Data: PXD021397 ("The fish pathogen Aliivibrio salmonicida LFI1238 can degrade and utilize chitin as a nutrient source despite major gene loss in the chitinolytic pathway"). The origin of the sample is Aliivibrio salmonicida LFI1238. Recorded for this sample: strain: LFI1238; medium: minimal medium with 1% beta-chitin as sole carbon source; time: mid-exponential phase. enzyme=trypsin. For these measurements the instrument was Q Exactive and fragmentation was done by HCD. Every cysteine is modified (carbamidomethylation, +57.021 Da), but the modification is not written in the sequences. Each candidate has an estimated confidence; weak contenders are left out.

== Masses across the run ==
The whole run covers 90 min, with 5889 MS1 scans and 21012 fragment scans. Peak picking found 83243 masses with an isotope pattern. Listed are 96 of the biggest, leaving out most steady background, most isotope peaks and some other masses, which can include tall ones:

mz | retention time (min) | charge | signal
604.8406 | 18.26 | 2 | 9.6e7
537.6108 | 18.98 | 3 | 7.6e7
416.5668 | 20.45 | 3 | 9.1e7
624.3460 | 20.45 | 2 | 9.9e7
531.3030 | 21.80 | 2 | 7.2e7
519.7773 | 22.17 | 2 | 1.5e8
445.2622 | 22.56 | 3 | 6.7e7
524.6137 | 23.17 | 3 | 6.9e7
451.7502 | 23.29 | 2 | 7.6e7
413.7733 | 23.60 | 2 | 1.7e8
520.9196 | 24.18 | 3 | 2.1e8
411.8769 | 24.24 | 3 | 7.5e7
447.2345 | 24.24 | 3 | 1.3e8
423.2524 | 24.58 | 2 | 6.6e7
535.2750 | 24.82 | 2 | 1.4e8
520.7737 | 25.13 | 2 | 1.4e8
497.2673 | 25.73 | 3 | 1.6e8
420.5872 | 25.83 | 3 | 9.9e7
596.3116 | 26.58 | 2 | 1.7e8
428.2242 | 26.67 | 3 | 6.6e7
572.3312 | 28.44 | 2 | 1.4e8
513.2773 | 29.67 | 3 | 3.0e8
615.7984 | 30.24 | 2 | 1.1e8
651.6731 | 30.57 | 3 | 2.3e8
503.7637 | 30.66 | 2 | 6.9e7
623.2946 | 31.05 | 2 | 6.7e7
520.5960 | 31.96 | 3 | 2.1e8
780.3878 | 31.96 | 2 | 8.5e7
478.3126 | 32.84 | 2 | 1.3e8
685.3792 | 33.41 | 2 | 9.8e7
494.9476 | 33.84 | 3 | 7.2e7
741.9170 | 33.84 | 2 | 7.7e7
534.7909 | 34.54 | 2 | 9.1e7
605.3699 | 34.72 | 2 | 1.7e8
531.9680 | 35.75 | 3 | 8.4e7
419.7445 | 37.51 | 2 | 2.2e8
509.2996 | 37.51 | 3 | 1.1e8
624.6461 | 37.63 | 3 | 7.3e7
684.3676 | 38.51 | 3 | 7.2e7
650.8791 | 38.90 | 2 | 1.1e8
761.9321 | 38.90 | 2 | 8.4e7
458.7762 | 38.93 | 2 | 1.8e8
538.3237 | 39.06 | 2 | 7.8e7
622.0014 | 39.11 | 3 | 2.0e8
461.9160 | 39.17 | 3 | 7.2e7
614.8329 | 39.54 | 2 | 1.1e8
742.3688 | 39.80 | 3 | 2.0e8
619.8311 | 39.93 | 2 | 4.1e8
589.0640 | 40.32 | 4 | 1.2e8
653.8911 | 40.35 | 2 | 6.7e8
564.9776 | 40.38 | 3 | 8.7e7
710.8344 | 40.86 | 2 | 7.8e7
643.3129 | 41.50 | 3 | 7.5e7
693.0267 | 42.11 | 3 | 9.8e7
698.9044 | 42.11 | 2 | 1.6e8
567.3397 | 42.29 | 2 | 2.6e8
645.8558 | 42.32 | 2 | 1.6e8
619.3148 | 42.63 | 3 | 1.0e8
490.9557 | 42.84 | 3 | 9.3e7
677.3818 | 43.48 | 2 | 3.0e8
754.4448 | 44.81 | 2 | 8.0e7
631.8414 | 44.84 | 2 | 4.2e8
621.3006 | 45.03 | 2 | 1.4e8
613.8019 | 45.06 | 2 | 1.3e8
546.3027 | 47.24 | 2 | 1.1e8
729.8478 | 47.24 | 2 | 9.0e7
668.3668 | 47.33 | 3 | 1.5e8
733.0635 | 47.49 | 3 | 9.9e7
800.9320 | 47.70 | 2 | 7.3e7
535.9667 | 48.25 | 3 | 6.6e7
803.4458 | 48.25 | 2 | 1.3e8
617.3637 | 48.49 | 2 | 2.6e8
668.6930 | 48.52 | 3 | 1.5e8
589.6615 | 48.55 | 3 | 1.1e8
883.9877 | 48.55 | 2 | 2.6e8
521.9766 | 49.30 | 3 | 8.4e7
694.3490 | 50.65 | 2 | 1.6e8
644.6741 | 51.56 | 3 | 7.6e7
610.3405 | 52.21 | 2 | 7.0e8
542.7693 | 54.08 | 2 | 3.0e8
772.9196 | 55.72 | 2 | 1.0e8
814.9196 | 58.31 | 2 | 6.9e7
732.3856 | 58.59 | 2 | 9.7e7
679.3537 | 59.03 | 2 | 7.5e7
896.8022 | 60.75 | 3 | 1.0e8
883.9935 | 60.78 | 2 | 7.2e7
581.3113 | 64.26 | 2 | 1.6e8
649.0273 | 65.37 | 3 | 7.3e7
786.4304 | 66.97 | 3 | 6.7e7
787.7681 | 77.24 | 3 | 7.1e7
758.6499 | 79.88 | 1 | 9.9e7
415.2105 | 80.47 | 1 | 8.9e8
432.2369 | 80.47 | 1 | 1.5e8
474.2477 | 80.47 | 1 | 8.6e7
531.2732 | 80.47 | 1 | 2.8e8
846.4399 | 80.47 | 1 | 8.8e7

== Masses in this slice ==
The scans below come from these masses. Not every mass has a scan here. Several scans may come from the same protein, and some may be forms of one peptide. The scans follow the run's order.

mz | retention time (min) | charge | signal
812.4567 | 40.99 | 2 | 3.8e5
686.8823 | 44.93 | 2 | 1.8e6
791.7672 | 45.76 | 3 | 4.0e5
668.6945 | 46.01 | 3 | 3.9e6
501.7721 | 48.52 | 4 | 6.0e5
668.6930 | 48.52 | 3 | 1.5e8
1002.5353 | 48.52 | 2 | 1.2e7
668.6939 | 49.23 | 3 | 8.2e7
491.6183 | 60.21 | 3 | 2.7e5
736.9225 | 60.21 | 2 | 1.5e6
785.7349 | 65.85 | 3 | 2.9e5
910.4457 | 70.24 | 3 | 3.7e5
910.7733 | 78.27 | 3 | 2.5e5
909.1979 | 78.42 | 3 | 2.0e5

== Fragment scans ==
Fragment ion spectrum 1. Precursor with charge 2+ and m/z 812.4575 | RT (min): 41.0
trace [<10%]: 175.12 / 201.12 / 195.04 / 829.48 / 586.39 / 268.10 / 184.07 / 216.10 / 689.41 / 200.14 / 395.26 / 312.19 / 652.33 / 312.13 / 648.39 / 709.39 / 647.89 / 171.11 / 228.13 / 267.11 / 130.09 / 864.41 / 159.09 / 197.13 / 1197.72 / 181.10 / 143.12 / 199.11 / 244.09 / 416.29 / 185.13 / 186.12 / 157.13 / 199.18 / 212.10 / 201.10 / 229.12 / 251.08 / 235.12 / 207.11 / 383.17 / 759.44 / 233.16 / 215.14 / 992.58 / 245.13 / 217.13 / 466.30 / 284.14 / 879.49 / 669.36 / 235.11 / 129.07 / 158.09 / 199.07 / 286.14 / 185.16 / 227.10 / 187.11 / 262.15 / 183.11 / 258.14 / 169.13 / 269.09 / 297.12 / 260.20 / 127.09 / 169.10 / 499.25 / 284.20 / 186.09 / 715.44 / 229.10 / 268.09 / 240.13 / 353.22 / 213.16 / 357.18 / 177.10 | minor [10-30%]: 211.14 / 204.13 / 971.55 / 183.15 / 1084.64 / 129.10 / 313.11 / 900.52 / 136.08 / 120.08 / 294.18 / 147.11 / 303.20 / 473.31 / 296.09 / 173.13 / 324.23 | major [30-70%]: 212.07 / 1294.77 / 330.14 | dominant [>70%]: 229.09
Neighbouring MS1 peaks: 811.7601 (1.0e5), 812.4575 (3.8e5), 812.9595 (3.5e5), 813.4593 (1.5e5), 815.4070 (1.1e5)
Peak identities: 129.10 y1-H2O, 130.09 y1-NH3, 143.12 internal LG-CO, 147.11 y1, 157.13 internal IA-CO, 158.09 internal AN-CO, 171.11 internal LG, 181.10 internal TP-H2O, 183.15 internal PI-CO, 185.13 internal IA, 185.16 internal LV-CO, 186.09 internal AN, 186.12 y2-H2O, 187.11 y2-NH3, 199.11 internal TP, 201.10 a2, 204.13 y2, 211.14 internal PI, 212.07 b2-NH3, 213.16 internal LV, 216.10 internal NT, 229.09 b2, 244.09 internal NE, 284.20 internal LGL, 294.18 internal TPI-H2O, 303.20 y3, 312.13 b3-H2O, 312.19 internal TPI, 313.11 b3-NH3, 324.23 internal PII, 330.14 b3, 357.18 internal NEL, 395.26 internal PIIA, 416.29 y4, 466.30 internal PIIAA, 473.31 y5, 586.39 y6, 647.89 y13²⁺, 648.39 y13²⁺ M+1, 689.41 y14-H2O²⁺, 715.44 y7, 829.48 y8, 900.52 y9, 971.55 y10, 1084.64 y11, 1197.72 y12, 1294.77 y13
Sequences that fit:
- NNTPIIAANELGLVGK | 99%

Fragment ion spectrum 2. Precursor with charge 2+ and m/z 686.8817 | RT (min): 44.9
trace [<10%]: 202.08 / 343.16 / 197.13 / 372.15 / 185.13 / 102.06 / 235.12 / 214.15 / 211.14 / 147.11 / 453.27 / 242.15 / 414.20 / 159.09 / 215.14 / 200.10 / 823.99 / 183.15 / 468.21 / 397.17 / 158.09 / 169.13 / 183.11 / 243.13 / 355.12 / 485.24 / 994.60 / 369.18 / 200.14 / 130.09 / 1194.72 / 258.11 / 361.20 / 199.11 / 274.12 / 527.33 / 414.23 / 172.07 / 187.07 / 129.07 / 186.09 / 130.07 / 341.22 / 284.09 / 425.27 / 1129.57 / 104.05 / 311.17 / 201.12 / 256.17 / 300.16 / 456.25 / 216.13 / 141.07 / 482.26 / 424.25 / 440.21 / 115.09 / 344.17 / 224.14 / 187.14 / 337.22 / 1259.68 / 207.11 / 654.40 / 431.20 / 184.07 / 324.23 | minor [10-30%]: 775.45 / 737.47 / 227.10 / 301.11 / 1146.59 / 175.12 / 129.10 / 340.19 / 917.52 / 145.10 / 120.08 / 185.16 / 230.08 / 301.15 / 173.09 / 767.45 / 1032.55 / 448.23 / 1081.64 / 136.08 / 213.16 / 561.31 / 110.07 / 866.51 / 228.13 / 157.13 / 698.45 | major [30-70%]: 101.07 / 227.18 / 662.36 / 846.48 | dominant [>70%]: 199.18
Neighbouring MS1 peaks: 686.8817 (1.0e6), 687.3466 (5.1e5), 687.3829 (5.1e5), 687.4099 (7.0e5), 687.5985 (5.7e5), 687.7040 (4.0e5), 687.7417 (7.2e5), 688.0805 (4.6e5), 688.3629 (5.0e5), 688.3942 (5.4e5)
Peak identities: 158.09 y1-NH3, 159.09 immonium W, 175.12 y1, 199.18 a2, 227.18 b2, 256.17 internal AAL, 258.11 internal DAA, 301.11 internal NDA, 341.22 b3, 343.16 internal LND, 344.17 y2-NH3, 361.20 y2, 372.15 internal NDAA, 414.20 internal LNDA, 431.20 y3-NH3, 448.23 y3, 456.25 b4, 561.31 y4, 662.36 y5, 775.45 y6, 846.48 y7, 917.52 y8, 1032.55 y9, 1129.57 y10-NH3, 1146.59 y10, 1259.68 y11
Sequences that fit:
- ILNDAALTLSWR | 99%
Apparently also in the isolation window: TAQILPEIISKEPLGPVVR (3+, m/z 687.41): 173.09 b2, 301.15 b3, 414.23 b4, 527.33 y5, 737.47 y7, 866.51 y8, 994.60 y9, 1081.64 y10, 1194.72 y11

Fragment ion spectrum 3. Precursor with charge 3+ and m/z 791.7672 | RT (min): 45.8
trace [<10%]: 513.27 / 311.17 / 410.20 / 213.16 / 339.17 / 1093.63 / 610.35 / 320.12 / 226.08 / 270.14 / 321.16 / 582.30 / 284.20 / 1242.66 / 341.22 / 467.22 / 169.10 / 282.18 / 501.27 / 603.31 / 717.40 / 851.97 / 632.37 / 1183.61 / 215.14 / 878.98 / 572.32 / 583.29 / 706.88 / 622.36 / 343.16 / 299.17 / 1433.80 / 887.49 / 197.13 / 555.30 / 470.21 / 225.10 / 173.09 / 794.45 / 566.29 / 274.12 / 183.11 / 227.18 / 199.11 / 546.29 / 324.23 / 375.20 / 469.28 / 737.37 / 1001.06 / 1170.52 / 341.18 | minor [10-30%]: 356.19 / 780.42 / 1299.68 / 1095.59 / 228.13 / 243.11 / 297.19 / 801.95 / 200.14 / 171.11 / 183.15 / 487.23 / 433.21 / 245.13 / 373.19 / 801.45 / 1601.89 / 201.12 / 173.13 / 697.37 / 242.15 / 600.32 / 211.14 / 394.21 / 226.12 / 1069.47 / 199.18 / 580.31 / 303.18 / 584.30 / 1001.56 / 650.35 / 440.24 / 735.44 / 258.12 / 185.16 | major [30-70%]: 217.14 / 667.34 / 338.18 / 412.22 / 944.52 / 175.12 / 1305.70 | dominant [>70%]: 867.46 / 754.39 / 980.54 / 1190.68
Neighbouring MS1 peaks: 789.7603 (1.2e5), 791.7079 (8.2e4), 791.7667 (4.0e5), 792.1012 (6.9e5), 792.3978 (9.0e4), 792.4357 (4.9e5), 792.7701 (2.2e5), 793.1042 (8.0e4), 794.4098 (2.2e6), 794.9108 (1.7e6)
Peak identities: 169.10 internal PA, 171.11 internal TP-CO, 173.09 internal AT, 173.13 internal LS-CO, 175.12 y1, 183.11 internal LS-H2O, 183.15 internal PI-CO, 199.11 internal TP, 199.18 internal IL-CO, 200.14 internal AK, 201.12 internal LS, 211.14 internal PI, 217.14 a2, 227.18 internal IL, 228.13 internal NI, 242.15 internal LQ, 243.11 internal QN, 245.13 b2, 270.14 internal ATP, 297.19 internal PAK, 299.17 internal NIA, 321.16 y2-NH3, 324.23 internal PIL, 338.18 y2, 341.18 internal KDP, 356.19 internal LQN, 373.19 b3, 412.22 internal PAKD, 467.22 y3, 469.28 internal LQNI, 470.21 b4-NH3, 487.23 b4, 572.32 a5, 580.31 y4, 582.30 b5-H2O, 583.29 b5-NH3, 600.32 b5, 622.36 internal PAKDPI, 667.34 y5, 697.37 b13²⁺, 717.40 y12²⁺, 754.39 b7-H2O, 780.42 y6, 801.45 y14²⁺, 801.95 y14²⁺ M+1, 851.97 y15²⁺, 867.46 y7, 878.98 y16-NH3²⁺, 887.49 y16²⁺, 980.54 y8, 1001.06 y18²⁺, 1001.56 y18²⁺ M+1, 1093.63 y9, 1183.61 b11, 1190.68 y10, 1305.70 y11, 1433.80 y12, 1601.89 y14
Sequences that fit:
- MLQNIATPAKDPILSLSIEYR | 99%

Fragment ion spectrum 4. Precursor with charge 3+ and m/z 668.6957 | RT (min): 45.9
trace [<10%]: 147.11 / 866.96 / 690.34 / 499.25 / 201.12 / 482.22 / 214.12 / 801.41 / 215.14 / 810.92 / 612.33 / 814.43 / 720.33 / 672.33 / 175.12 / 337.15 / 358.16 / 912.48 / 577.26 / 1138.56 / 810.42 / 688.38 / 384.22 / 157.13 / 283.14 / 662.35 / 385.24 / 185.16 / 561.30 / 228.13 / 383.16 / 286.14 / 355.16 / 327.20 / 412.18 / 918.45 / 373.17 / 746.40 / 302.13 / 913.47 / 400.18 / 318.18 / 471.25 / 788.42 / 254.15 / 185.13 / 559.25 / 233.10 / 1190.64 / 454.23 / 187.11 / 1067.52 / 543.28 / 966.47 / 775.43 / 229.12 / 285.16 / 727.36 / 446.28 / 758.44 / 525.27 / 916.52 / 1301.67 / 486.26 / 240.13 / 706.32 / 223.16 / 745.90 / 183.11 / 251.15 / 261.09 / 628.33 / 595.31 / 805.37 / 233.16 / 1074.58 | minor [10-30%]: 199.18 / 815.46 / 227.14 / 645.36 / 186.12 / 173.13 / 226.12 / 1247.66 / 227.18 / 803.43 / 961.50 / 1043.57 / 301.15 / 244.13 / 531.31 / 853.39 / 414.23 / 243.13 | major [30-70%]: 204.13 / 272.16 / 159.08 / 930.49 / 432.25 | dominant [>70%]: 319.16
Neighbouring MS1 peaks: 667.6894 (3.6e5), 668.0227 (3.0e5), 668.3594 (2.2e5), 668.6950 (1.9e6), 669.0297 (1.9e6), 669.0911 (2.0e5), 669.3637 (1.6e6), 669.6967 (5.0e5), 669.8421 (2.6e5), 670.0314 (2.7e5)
Peak identities: 147.11 y1, 159.08 b2, 186.12 y2-H2O, 187.11 y2-NH3, 204.13 y2, 254.15 b3-H2O, 272.16 b3, 285.16 internal GLN, 286.14 internal LDG, 301.15 y3-NH3, 318.18 y3, 327.20 internal LNV, 355.16 internal EDK-H2O, 358.16 internal LED, 373.17 internal EDK, 384.22 internal GLNV, 385.24 b4, 400.18 internal DGLN, 414.23 y4-NH3, 446.28 internal KGFL, 486.26 internal LEDK, 595.31 b11²⁺, 801.41 y15-NH3²⁺, 814.43 b8, 912.48 y9-NH3, 961.50 b9, 1074.58 b10
Sequences that fit:
- SALLEDKGFLDGLNVINGK as its M+1 isotope | 90%

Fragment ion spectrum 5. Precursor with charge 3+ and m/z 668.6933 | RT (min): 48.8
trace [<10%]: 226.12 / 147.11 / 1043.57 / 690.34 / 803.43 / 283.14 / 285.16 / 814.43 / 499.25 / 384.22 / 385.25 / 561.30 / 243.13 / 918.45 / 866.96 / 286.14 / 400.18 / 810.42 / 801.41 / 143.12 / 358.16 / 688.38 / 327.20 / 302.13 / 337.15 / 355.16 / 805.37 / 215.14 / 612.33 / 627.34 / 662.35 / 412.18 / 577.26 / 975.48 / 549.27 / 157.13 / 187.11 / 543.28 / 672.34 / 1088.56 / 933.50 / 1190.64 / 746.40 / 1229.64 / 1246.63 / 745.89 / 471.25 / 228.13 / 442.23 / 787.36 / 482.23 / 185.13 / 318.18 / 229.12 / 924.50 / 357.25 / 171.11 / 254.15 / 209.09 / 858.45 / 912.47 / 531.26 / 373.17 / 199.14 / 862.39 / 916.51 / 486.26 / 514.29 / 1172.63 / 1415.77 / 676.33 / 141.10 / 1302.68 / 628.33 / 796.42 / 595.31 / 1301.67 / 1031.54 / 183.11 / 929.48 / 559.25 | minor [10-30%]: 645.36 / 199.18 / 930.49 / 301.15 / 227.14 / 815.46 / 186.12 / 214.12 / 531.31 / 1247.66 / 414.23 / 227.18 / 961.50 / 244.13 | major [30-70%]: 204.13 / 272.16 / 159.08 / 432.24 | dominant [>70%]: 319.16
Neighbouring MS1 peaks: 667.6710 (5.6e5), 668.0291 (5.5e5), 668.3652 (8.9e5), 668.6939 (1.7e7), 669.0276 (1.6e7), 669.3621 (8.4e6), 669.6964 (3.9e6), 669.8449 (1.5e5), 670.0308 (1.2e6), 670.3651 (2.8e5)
Peak identities: 147.11 y1, 159.08 b2, 186.12 y2-H2O, 187.11 y2-NH3, 204.13 y2, 254.15 b3-H2O, 272.16 b3, 285.16 internal GLN, 286.14 internal LDG, 301.15 y3-NH3, 318.18 y3, 327.20 internal LNV, 355.16 internal EDK-H2O, 357.25 a4, 358.16 internal LED, 373.17 internal EDK, 384.22 internal GLNV, 385.25 b4, 400.18 internal DGLN, 414.23 y4-NH3, 471.25 internal LLED, 486.26 internal LEDK, 514.29 b5, 595.31 b11²⁺, 627.34 y6-NH3, 796.42 b8-H2O, 801.41 y15-NH3²⁺, 814.43 b8, 912.47 y9-NH3, 933.50 a9, 961.50 b9, 1172.63 y11-NH3, 1246.63 b12
Sequences that fit:
- SALLEDKGFLDGLNVINGK as its M+1 isotope | 90%

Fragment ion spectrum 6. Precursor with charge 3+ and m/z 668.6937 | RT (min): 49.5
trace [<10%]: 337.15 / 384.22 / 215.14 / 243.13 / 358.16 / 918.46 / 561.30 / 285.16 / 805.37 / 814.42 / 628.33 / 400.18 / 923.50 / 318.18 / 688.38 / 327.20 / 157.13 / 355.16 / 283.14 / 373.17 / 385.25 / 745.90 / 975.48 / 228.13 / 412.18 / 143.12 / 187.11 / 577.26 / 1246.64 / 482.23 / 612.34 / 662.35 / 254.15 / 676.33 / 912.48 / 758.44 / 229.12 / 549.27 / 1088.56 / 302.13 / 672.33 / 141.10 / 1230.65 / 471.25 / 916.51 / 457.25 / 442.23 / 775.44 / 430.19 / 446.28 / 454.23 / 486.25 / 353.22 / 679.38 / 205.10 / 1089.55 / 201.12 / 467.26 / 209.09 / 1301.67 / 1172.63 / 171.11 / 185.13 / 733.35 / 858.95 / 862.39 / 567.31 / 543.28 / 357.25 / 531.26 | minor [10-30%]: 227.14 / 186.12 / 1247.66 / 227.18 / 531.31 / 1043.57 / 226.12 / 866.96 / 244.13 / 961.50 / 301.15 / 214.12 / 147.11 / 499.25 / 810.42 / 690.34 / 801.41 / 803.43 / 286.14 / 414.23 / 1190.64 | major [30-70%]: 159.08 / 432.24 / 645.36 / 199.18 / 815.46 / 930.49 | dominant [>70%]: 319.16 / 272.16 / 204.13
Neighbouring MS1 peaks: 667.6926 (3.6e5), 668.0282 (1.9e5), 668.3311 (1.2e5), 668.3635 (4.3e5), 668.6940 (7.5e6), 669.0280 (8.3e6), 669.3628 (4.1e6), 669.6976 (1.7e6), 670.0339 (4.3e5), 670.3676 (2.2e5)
Peak identities: 147.11 y1, 159.08 b2, 186.12 y2-H2O, 187.11 y2-NH3, 204.13 y2, 254.15 b3-H2O, 272.16 b3, 285.16 internal GLN, 286.14 internal LDG, 301.15 y3-NH3, 318.18 y3, 327.20 internal LNV, 355.16 internal EDK-H2O, 357.25 a4, 358.16 internal LED, 373.17 internal EDK, 384.22 internal GLNV, 385.25 b4, 400.18 internal DGLN, 414.23 y4-NH3, 430.19 internal EDKG, 446.28 internal KGFL, 471.25 internal LLED, 486.25 internal LEDK, 679.38 y13-NH3²⁺, 801.41 y15-NH3²⁺, 814.42 b8, 912.48 y9-NH3, 961.50 b9, 1172.63 y11-NH3, 1246.64 b12
Sequences that fit:
- SALLEDKGFLDGLNVINGK as its M+1 isotope | 80%

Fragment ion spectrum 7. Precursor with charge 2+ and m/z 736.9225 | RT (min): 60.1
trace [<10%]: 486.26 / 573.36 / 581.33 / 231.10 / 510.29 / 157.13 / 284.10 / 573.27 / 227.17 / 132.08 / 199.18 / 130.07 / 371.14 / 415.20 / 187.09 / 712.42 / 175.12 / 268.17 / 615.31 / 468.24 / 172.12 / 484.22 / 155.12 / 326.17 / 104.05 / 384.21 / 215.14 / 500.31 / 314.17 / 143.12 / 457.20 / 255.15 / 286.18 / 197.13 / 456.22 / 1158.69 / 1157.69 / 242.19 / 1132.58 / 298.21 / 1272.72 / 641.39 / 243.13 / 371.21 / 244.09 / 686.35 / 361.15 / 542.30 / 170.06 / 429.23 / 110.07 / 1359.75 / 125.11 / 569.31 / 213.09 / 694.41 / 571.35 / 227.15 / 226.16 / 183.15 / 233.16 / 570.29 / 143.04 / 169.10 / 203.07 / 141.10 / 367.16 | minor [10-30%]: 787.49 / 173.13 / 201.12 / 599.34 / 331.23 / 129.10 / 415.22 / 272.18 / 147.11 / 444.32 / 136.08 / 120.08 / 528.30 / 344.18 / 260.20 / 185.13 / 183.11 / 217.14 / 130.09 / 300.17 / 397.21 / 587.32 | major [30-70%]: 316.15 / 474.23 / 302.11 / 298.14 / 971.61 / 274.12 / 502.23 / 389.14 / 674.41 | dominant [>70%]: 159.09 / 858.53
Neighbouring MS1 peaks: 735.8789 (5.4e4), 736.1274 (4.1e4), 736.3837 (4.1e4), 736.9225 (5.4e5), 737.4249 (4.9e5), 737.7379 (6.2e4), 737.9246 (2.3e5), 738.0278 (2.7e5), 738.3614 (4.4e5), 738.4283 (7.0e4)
Peak identities: 129.10 y1-H2O, 130.09 y1-NH3, 147.11 y1, 157.13 internal IA-CO, 159.09 immonium W, 173.13 a2, 183.11 b2-H2O, 185.13 internal IA, 197.13 internal IT-H2O, 201.12 b2, 203.07 internal SD, 213.09 internal TE-H2O, 215.14 internal IT, 231.10 internal TE, 242.19 y2-H2O, 243.13 internal EL, 260.20 y2, 268.17 internal AIT-H2O, 272.18 internal WI-CO, 274.12 internal DW-CO, 286.18 internal AIT, 298.14 b3-H2O, 298.21 internal IAI, 300.17 internal WI, 302.11 internal DW, 314.17 internal ELA, 316.15 b3, 326.17 internal ITE-H2O, 331.23 y3, 344.18 internal ITE, 371.14 internal SDW-H2O, 371.21 internal WIA, 389.14 internal SDW, 415.20 internal DWI, 415.22 internal AITE, 444.32 y4, 474.23 a4, 484.22 b4-H2O, 502.23 b4, 573.36 y5, 587.32 a5, 615.31 b5, 674.41 y6, 686.35 b6, 787.49 y7, 858.53 y8, 971.61 y9, 1157.69 y10, 1158.69 y10 M+1, 1272.72 y11, 1359.75 y12
Sequences that fit:
- LSDWIAITELALK | 99%

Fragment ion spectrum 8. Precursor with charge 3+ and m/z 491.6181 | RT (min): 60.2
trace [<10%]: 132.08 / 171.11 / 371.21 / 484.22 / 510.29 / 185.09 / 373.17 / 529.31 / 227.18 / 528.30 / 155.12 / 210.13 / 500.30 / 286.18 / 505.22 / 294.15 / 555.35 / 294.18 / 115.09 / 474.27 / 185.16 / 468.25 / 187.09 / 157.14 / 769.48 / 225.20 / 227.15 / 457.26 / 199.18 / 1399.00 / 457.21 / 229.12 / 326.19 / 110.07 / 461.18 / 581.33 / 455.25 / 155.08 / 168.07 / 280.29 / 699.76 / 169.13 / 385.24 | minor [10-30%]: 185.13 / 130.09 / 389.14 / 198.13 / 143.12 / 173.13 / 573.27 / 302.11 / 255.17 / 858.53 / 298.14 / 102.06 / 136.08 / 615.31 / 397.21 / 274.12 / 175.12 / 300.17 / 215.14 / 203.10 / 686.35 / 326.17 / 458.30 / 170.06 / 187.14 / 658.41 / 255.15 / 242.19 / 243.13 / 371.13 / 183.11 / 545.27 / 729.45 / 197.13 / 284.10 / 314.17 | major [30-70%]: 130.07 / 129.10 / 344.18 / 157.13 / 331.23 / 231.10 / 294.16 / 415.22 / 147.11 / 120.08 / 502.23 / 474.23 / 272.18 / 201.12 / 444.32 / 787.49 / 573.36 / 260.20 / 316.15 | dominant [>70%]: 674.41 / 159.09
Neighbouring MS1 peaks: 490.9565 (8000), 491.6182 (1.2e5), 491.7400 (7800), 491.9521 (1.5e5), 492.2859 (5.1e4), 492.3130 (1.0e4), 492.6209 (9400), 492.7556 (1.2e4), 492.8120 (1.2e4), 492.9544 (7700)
Same neutral mass as scan 7, at another charge and at about the same time. Recurring here: scan 7's y1, y2, y3, y4, y5, y6, y7 and y8.
Peak identities: 102.06 immonium E, 129.10 y1-H2O, 130.09 y1-NH3, 147.11 y1, 159.09 immonium W, 173.13 a2, 183.11 b2-H2O, 201.12 b2, 242.19 y2-H2O, 260.20 y2, 286.18 internal AIT, 298.14 b3-H2O, 314.17 internal ELA, 316.15 b3, 326.17 internal ITE-H2O, 331.23 y3, 344.18 internal ITE, 371.13 internal SDW-H2O, 371.21 internal WIA, 385.24 y7-H2O²⁺, 389.14 internal SDW, 415.22 internal AITE, 444.32 y4, 457.26 internal ITEL, 474.23 a4, 484.22 b4-H2O, 502.23 b4, 555.35 y5-H2O, 573.36 y5, 615.31 b5, 674.41 y6, 686.35 b6, 769.48 y7-H2O, 787.49 y7, 858.53 y8
Sequences that fit:
- LSDWIAITELALK | 99%

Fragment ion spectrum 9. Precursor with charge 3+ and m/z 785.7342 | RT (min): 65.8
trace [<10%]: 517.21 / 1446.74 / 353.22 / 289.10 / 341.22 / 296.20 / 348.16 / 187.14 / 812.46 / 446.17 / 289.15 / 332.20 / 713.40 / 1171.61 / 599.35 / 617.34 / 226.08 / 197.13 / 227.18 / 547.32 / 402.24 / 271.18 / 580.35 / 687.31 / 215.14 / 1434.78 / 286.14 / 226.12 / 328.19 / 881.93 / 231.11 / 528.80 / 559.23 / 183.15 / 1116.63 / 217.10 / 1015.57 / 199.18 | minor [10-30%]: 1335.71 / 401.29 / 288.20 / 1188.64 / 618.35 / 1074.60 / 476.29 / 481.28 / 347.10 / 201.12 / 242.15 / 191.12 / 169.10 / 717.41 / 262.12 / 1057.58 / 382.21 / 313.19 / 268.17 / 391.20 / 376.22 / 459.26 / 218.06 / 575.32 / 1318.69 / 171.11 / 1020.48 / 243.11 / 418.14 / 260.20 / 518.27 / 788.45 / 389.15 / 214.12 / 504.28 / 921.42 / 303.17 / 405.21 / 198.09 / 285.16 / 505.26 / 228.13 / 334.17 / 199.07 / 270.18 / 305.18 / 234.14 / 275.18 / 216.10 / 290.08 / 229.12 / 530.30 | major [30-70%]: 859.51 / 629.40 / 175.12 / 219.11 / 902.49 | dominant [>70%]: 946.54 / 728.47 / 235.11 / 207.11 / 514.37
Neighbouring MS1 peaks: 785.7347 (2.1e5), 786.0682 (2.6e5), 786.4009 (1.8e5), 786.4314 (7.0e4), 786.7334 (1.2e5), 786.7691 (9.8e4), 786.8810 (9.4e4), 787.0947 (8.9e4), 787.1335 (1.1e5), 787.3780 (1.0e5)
Peak identities: 171.11 internal GL, 175.12 y1, 198.09 internal QS-H2O, 199.18 internal LL-CO, 201.12 internal EV-CO, 207.11 a2, 216.10 internal QS, 217.10 b2-H2O, 218.06 internal GC, 227.18 internal LL, 229.12 internal EV, 235.11 b2, 242.15 internal GLA, 243.11 internal NQ, 262.12 internal FN, 270.18 internal VGL, 271.18 y2-NH3, 288.20 y2, 289.10 internal AGC, 290.08 internal CE, 328.19 internal VDL, 334.17 b3, 341.22 internal VGLA, 347.10 internal GCE, 389.15 internal CEV, 391.20 b4, 401.29 y3, 418.14 internal AGCE, 446.17 internal GCEV, 476.29 a5, 504.28 b5, 514.37 y4, 528.80 y9-H2O²⁺, 547.32 a6, 575.32 b6, 629.40 y5, 728.47 y6, 859.51 y7, 881.93 y15-H2O²⁺, 921.42 b9, 946.54 y8, 1020.48 b10, 1057.58 y9-NH3, 1074.60 y9, 1171.61 y10-NH3, 1188.64 y10, 1335.71 y11, 1434.78 y12
Sequences that fit:
- AYVGLAGCEVFNQSMVDLLLR | 99%

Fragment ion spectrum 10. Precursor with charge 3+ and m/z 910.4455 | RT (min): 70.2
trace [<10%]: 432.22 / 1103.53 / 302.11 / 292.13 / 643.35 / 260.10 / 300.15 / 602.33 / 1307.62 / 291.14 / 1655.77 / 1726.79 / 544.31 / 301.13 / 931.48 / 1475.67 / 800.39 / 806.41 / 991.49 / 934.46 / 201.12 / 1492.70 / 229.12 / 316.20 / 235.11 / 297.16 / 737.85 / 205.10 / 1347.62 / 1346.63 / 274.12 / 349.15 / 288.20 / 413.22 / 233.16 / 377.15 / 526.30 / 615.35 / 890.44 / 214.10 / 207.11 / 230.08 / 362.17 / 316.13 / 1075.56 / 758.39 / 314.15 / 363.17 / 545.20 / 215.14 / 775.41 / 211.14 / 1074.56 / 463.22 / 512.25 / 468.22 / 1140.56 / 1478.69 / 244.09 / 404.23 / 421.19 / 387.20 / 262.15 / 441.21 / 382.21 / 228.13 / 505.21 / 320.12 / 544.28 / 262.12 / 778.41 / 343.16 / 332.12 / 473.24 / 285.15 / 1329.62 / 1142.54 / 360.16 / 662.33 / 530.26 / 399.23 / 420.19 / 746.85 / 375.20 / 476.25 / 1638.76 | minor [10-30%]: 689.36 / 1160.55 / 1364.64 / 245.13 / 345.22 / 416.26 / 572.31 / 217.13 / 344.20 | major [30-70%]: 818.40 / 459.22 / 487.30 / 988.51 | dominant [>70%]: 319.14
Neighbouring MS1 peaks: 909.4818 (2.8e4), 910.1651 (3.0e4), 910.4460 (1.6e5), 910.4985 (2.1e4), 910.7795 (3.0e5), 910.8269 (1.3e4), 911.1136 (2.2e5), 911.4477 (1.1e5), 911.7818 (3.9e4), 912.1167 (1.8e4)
Peak identities: 201.12 internal DI-CO, 205.10 internal GF, 207.11 internal AY-CO, 211.14 internal IP, 217.13 internal PF-CO, 229.12 internal DI, 230.08 internal GDG, 235.11 internal AY, 245.13 internal PF, 262.12 internal GFG, 288.20 y2, 291.14 a3, 292.13 internal YQ, 300.15 internal DIA, 301.13 b3-H2O, 302.11 b3-NH3, 319.14 b3, 320.12 internal FGD, 343.16 internal GDGL, 344.20 internal PFV, 345.22 y3, 349.15 internal YQG, 362.17 internal FVD, 363.17 internal AYQ, 377.15 internal GFGD, 399.23 internal VDIA, 404.23 a4, 416.26 y4, 420.19 internal AYQG, 432.22 b4, 459.22 internal PFVD, 463.22 internal DIAY, 476.25 internal IAYQ, 487.30 y5, 512.25 b5-NH3, 572.31 internal PFVDI, 602.33 y6, 643.35 internal PFVDIA, 689.36 y7, 737.85 y15-H2O²⁺, 746.85 y15²⁺, 758.39 b7-NH3, 775.41 b7, 800.39 y8-H2O, 818.40 y8, 890.44 b8, 931.48 y9, 988.51 y10, 1074.56 b10, 1075.56 b10 M+1, 1103.53 y11, 1142.54 y12-H2O, 1160.55 y12, 1307.62 y13, 1346.63 y14-H2O, 1347.62 y14-NH3, 1364.64 y14, 1475.67 y15-NH3, 1492.70 y15, 1655.77 y16, 1726.79 y17
Sequences that fit:
- NGFIPFVDIAYQGFGDGLESDAAGLR | 99%

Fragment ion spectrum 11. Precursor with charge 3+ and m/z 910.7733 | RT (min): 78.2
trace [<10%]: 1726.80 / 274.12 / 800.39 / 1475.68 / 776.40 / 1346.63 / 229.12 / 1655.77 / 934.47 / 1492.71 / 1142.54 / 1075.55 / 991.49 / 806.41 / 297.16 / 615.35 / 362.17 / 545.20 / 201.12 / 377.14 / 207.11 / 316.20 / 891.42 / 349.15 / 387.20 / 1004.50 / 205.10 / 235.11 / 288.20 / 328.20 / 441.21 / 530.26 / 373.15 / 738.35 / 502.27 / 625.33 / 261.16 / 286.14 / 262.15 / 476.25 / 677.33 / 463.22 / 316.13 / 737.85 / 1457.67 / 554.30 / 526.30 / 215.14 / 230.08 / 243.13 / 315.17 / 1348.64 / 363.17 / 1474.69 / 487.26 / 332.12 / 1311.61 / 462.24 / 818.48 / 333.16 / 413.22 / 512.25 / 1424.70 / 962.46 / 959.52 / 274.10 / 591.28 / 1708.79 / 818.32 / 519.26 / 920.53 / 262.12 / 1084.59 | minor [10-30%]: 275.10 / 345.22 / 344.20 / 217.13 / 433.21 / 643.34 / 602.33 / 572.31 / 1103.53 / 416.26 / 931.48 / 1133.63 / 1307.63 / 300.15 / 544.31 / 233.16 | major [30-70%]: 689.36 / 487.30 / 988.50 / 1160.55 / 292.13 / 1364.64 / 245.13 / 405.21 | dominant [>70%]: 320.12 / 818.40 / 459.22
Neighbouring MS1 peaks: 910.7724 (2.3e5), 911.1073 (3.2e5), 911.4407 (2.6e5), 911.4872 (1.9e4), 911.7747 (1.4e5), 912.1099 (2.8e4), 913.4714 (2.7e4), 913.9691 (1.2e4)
Compared with scan 10, this peptide measures about 0.98 Da heavier. Recurring here: that scan's y10, y11, y12, y13, y14, y15, y16 and y17. Moved by the same mass: that scan's b3 to 320.12, b4 to 433.21, b7 to 776.40, b8 to 891.42, b10 to 1075.55.
Peak identities: 201.12 internal DI-CO, 205.10 internal GF, 207.11 internal AY-CO, 215.14 internal LE-CO, 217.13 internal PF-CO, 229.12 internal DI, 230.08 internal GDG, 233.16 internal FI-CO, 235.11 internal AY, 243.13 internal LE, 245.13 internal PF, 261.16 internal FI, 262.12 internal GFG, 274.10 internal SDA, 286.14 internal DGL, 288.20 y2, 292.13 a3, 300.15 internal DIA, 320.12 b3, 328.20 y3-NH3, 333.16 internal QGF, 344.20 internal PFV, 345.22 y3, 349.15 internal YQG, 362.17 internal FVD, 363.17 internal AYQ, 377.14 internal GFGD, 405.21 a4, 416.26 y4, 433.21 b4, 459.22 internal PFVD, 463.22 internal DIAY, 476.25 internal IAYQ, 487.30 y5, 502.27 a5, 512.25 b5-H2O, 530.26 b5, 572.31 internal PFVDI, 602.33 y6, 643.34 internal PFVDIA, 677.33 b6, 689.36 y7, 737.85 y15-H2O²⁺, 738.35 y15-H2O²⁺ M+1, 776.40 b7, 800.39 y8-H2O, 818.40 y8, 891.42 b8, 931.48 y9, 988.50 y10, 1004.50 b9, 1075.55 b10, 1103.53 y11, 1142.54 y12-H2O, 1160.55 y12, 1307.63 y13, 1346.63 y14-H2O, 1348.64 b12-H2O, 1364.64 y14, 1474.69 y15-H2O, 1475.68 y15-NH3, 1492.71 y15, 1655.77 y16, 1708.79 y17-H2O, 1726.80 y17
Sequences that fit:
- N(deam)GFIPFVDIAYQGFGDGLESDAAGLR | 95%

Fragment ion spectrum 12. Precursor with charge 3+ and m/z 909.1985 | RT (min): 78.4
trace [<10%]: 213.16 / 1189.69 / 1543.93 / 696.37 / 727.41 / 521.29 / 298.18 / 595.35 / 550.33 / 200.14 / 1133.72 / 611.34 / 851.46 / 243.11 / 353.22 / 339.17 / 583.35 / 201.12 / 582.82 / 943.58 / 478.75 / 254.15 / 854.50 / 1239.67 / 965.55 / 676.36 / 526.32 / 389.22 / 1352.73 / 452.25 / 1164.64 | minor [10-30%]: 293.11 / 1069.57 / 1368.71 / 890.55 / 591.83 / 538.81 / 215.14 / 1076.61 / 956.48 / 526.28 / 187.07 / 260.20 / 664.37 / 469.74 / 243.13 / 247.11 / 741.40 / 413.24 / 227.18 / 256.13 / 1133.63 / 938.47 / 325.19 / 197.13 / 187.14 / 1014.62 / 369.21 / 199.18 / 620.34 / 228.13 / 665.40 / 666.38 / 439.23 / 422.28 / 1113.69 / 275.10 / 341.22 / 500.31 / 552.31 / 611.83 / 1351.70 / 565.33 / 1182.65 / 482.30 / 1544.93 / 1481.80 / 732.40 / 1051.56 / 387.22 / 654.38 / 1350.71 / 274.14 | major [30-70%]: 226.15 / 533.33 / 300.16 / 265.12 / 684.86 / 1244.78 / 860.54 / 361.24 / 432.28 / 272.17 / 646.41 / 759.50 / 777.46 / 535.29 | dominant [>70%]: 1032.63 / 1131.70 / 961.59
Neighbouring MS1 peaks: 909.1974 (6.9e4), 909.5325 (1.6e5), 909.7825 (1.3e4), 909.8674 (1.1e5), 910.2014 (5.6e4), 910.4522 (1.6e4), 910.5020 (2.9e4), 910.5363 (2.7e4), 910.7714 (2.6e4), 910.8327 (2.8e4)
Peak identities: 187.07 internal GE, 187.14 internal TL-CO, 197.13 internal PV, 199.18 internal LL-CO, 200.14 internal VQ-CO, 213.16 internal LV, 215.14 internal TL, 226.15 internal PK, 227.18 internal LL, 228.13 internal VQ, 243.11 internal QN, 243.13 internal EL, 256.13 internal ATT-H2O, 260.20 y2, 265.12 a2, 274.14 internal ATT, 275.10 b2-H2O, 293.11 b2, 300.16 internal LGE, 325.19 internal PVQ, 341.22 internal NLL, 361.24 y3, 387.22 internal ATTL, 389.22 internal YPK, 413.24 internal LLGE, 422.28 internal PKPV, 432.28 y4, 439.23 internal PVQN, 469.74 b8-H2O²⁺, 478.75 b8²⁺, 526.28 b9-H2O²⁺, 533.33 y5, 535.29 b9²⁺, 550.33 internal PKPVQ, 552.31 internal PVQNL, 582.82 b10-H2O²⁺, 591.83 b10²⁺, 611.83 b11-NH3²⁺, 620.34 b11²⁺, 646.41 y6, 664.37 internal PKPVQN, 665.40 internal PVQNLL, 684.86 b12²⁺, 696.37 b6-H2O, 732.40 b13-H2O²⁺, 741.40 b13²⁺, 759.50 y7, 860.54 y8, 938.47 b8-H2O, 943.58 y9-H2O, 956.48 b8, 961.59 y9, 1014.62 y10-H2O, 1032.63 y10, 1051.56 b9-H2O, 1069.57 b9, 1113.69 y11-H2O, 1131.70 y11, 1164.64 b10-H2O, 1182.65 b10, 1239.67 b11, 1244.78 y12, 1350.71 b12-H2O, 1351.70 b12-H2O M+1, 1368.71 b12, 1481.80 b13, 1543.93 y15, 1544.93 y15 M+1
Sequences that fit:
- EYPKPVQNLLGELLVATTLLTATLK | 99%

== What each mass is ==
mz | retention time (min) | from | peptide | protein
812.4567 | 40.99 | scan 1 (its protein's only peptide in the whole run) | NNTPIIAANELGLVGK | murD (rests on one peptide)
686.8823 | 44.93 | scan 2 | ILNDAALTLSWR | Amino acid biosynthesis aminotransferase (B6ES58)
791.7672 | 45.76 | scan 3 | MLQNIATPAKDPILSLSIEYR | Amino acid biosynthesis aminotransferase (B6ES58)
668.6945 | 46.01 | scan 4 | SALLEDKGFLDGLNVINGK as its M+1 isotope | aladh
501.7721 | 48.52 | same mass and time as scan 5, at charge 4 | SALLEDKGFLDGLNVINGK as its M+1 isotope | aladh
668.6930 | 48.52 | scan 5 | SALLEDKGFLDGLNVINGK as its M+1 isotope | aladh
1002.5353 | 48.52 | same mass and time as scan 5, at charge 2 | SALLEDKGFLDGLNVINGK as its M+1 isotope | aladh
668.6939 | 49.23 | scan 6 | SALLEDKGFLDGLNVINGK as its M+1 isotope (uncertain) | aladh, if the peptide is right
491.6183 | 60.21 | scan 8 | LSDWIAITELALK | Amino acid biosynthesis aminotransferase (B6ES58)
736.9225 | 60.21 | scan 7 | LSDWIAITELALK | Amino acid biosynthesis aminotransferase (B6ES58)
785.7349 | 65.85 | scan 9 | AYVGLAGCEVFNQSMVDLLLR | Amino acid biosynthesis aminotransferase (B6ES58)
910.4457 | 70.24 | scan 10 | NGFIPFVDIAYQGFGDGLESDAAGLR | Amino acid biosynthesis aminotransferase (B6ES58)
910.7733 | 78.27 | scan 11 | N(deam)GFIPFVDIAYQGFGDGLESDAAGLR | Amino acid biosynthesis aminotransferase (B6ES58)
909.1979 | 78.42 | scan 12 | EYPKPVQNLLGELLVATTLLTATLK | hslO

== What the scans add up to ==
- Scans 2, 3, 7, 8, 9, 10 and 11: 5 peptides of Amino acid biosynthesis aminotransferase (VSAL_II0789, B6ES58). These scans cover residues 1-21, 64-84, 188-226 and 294-305 of its 395 residues.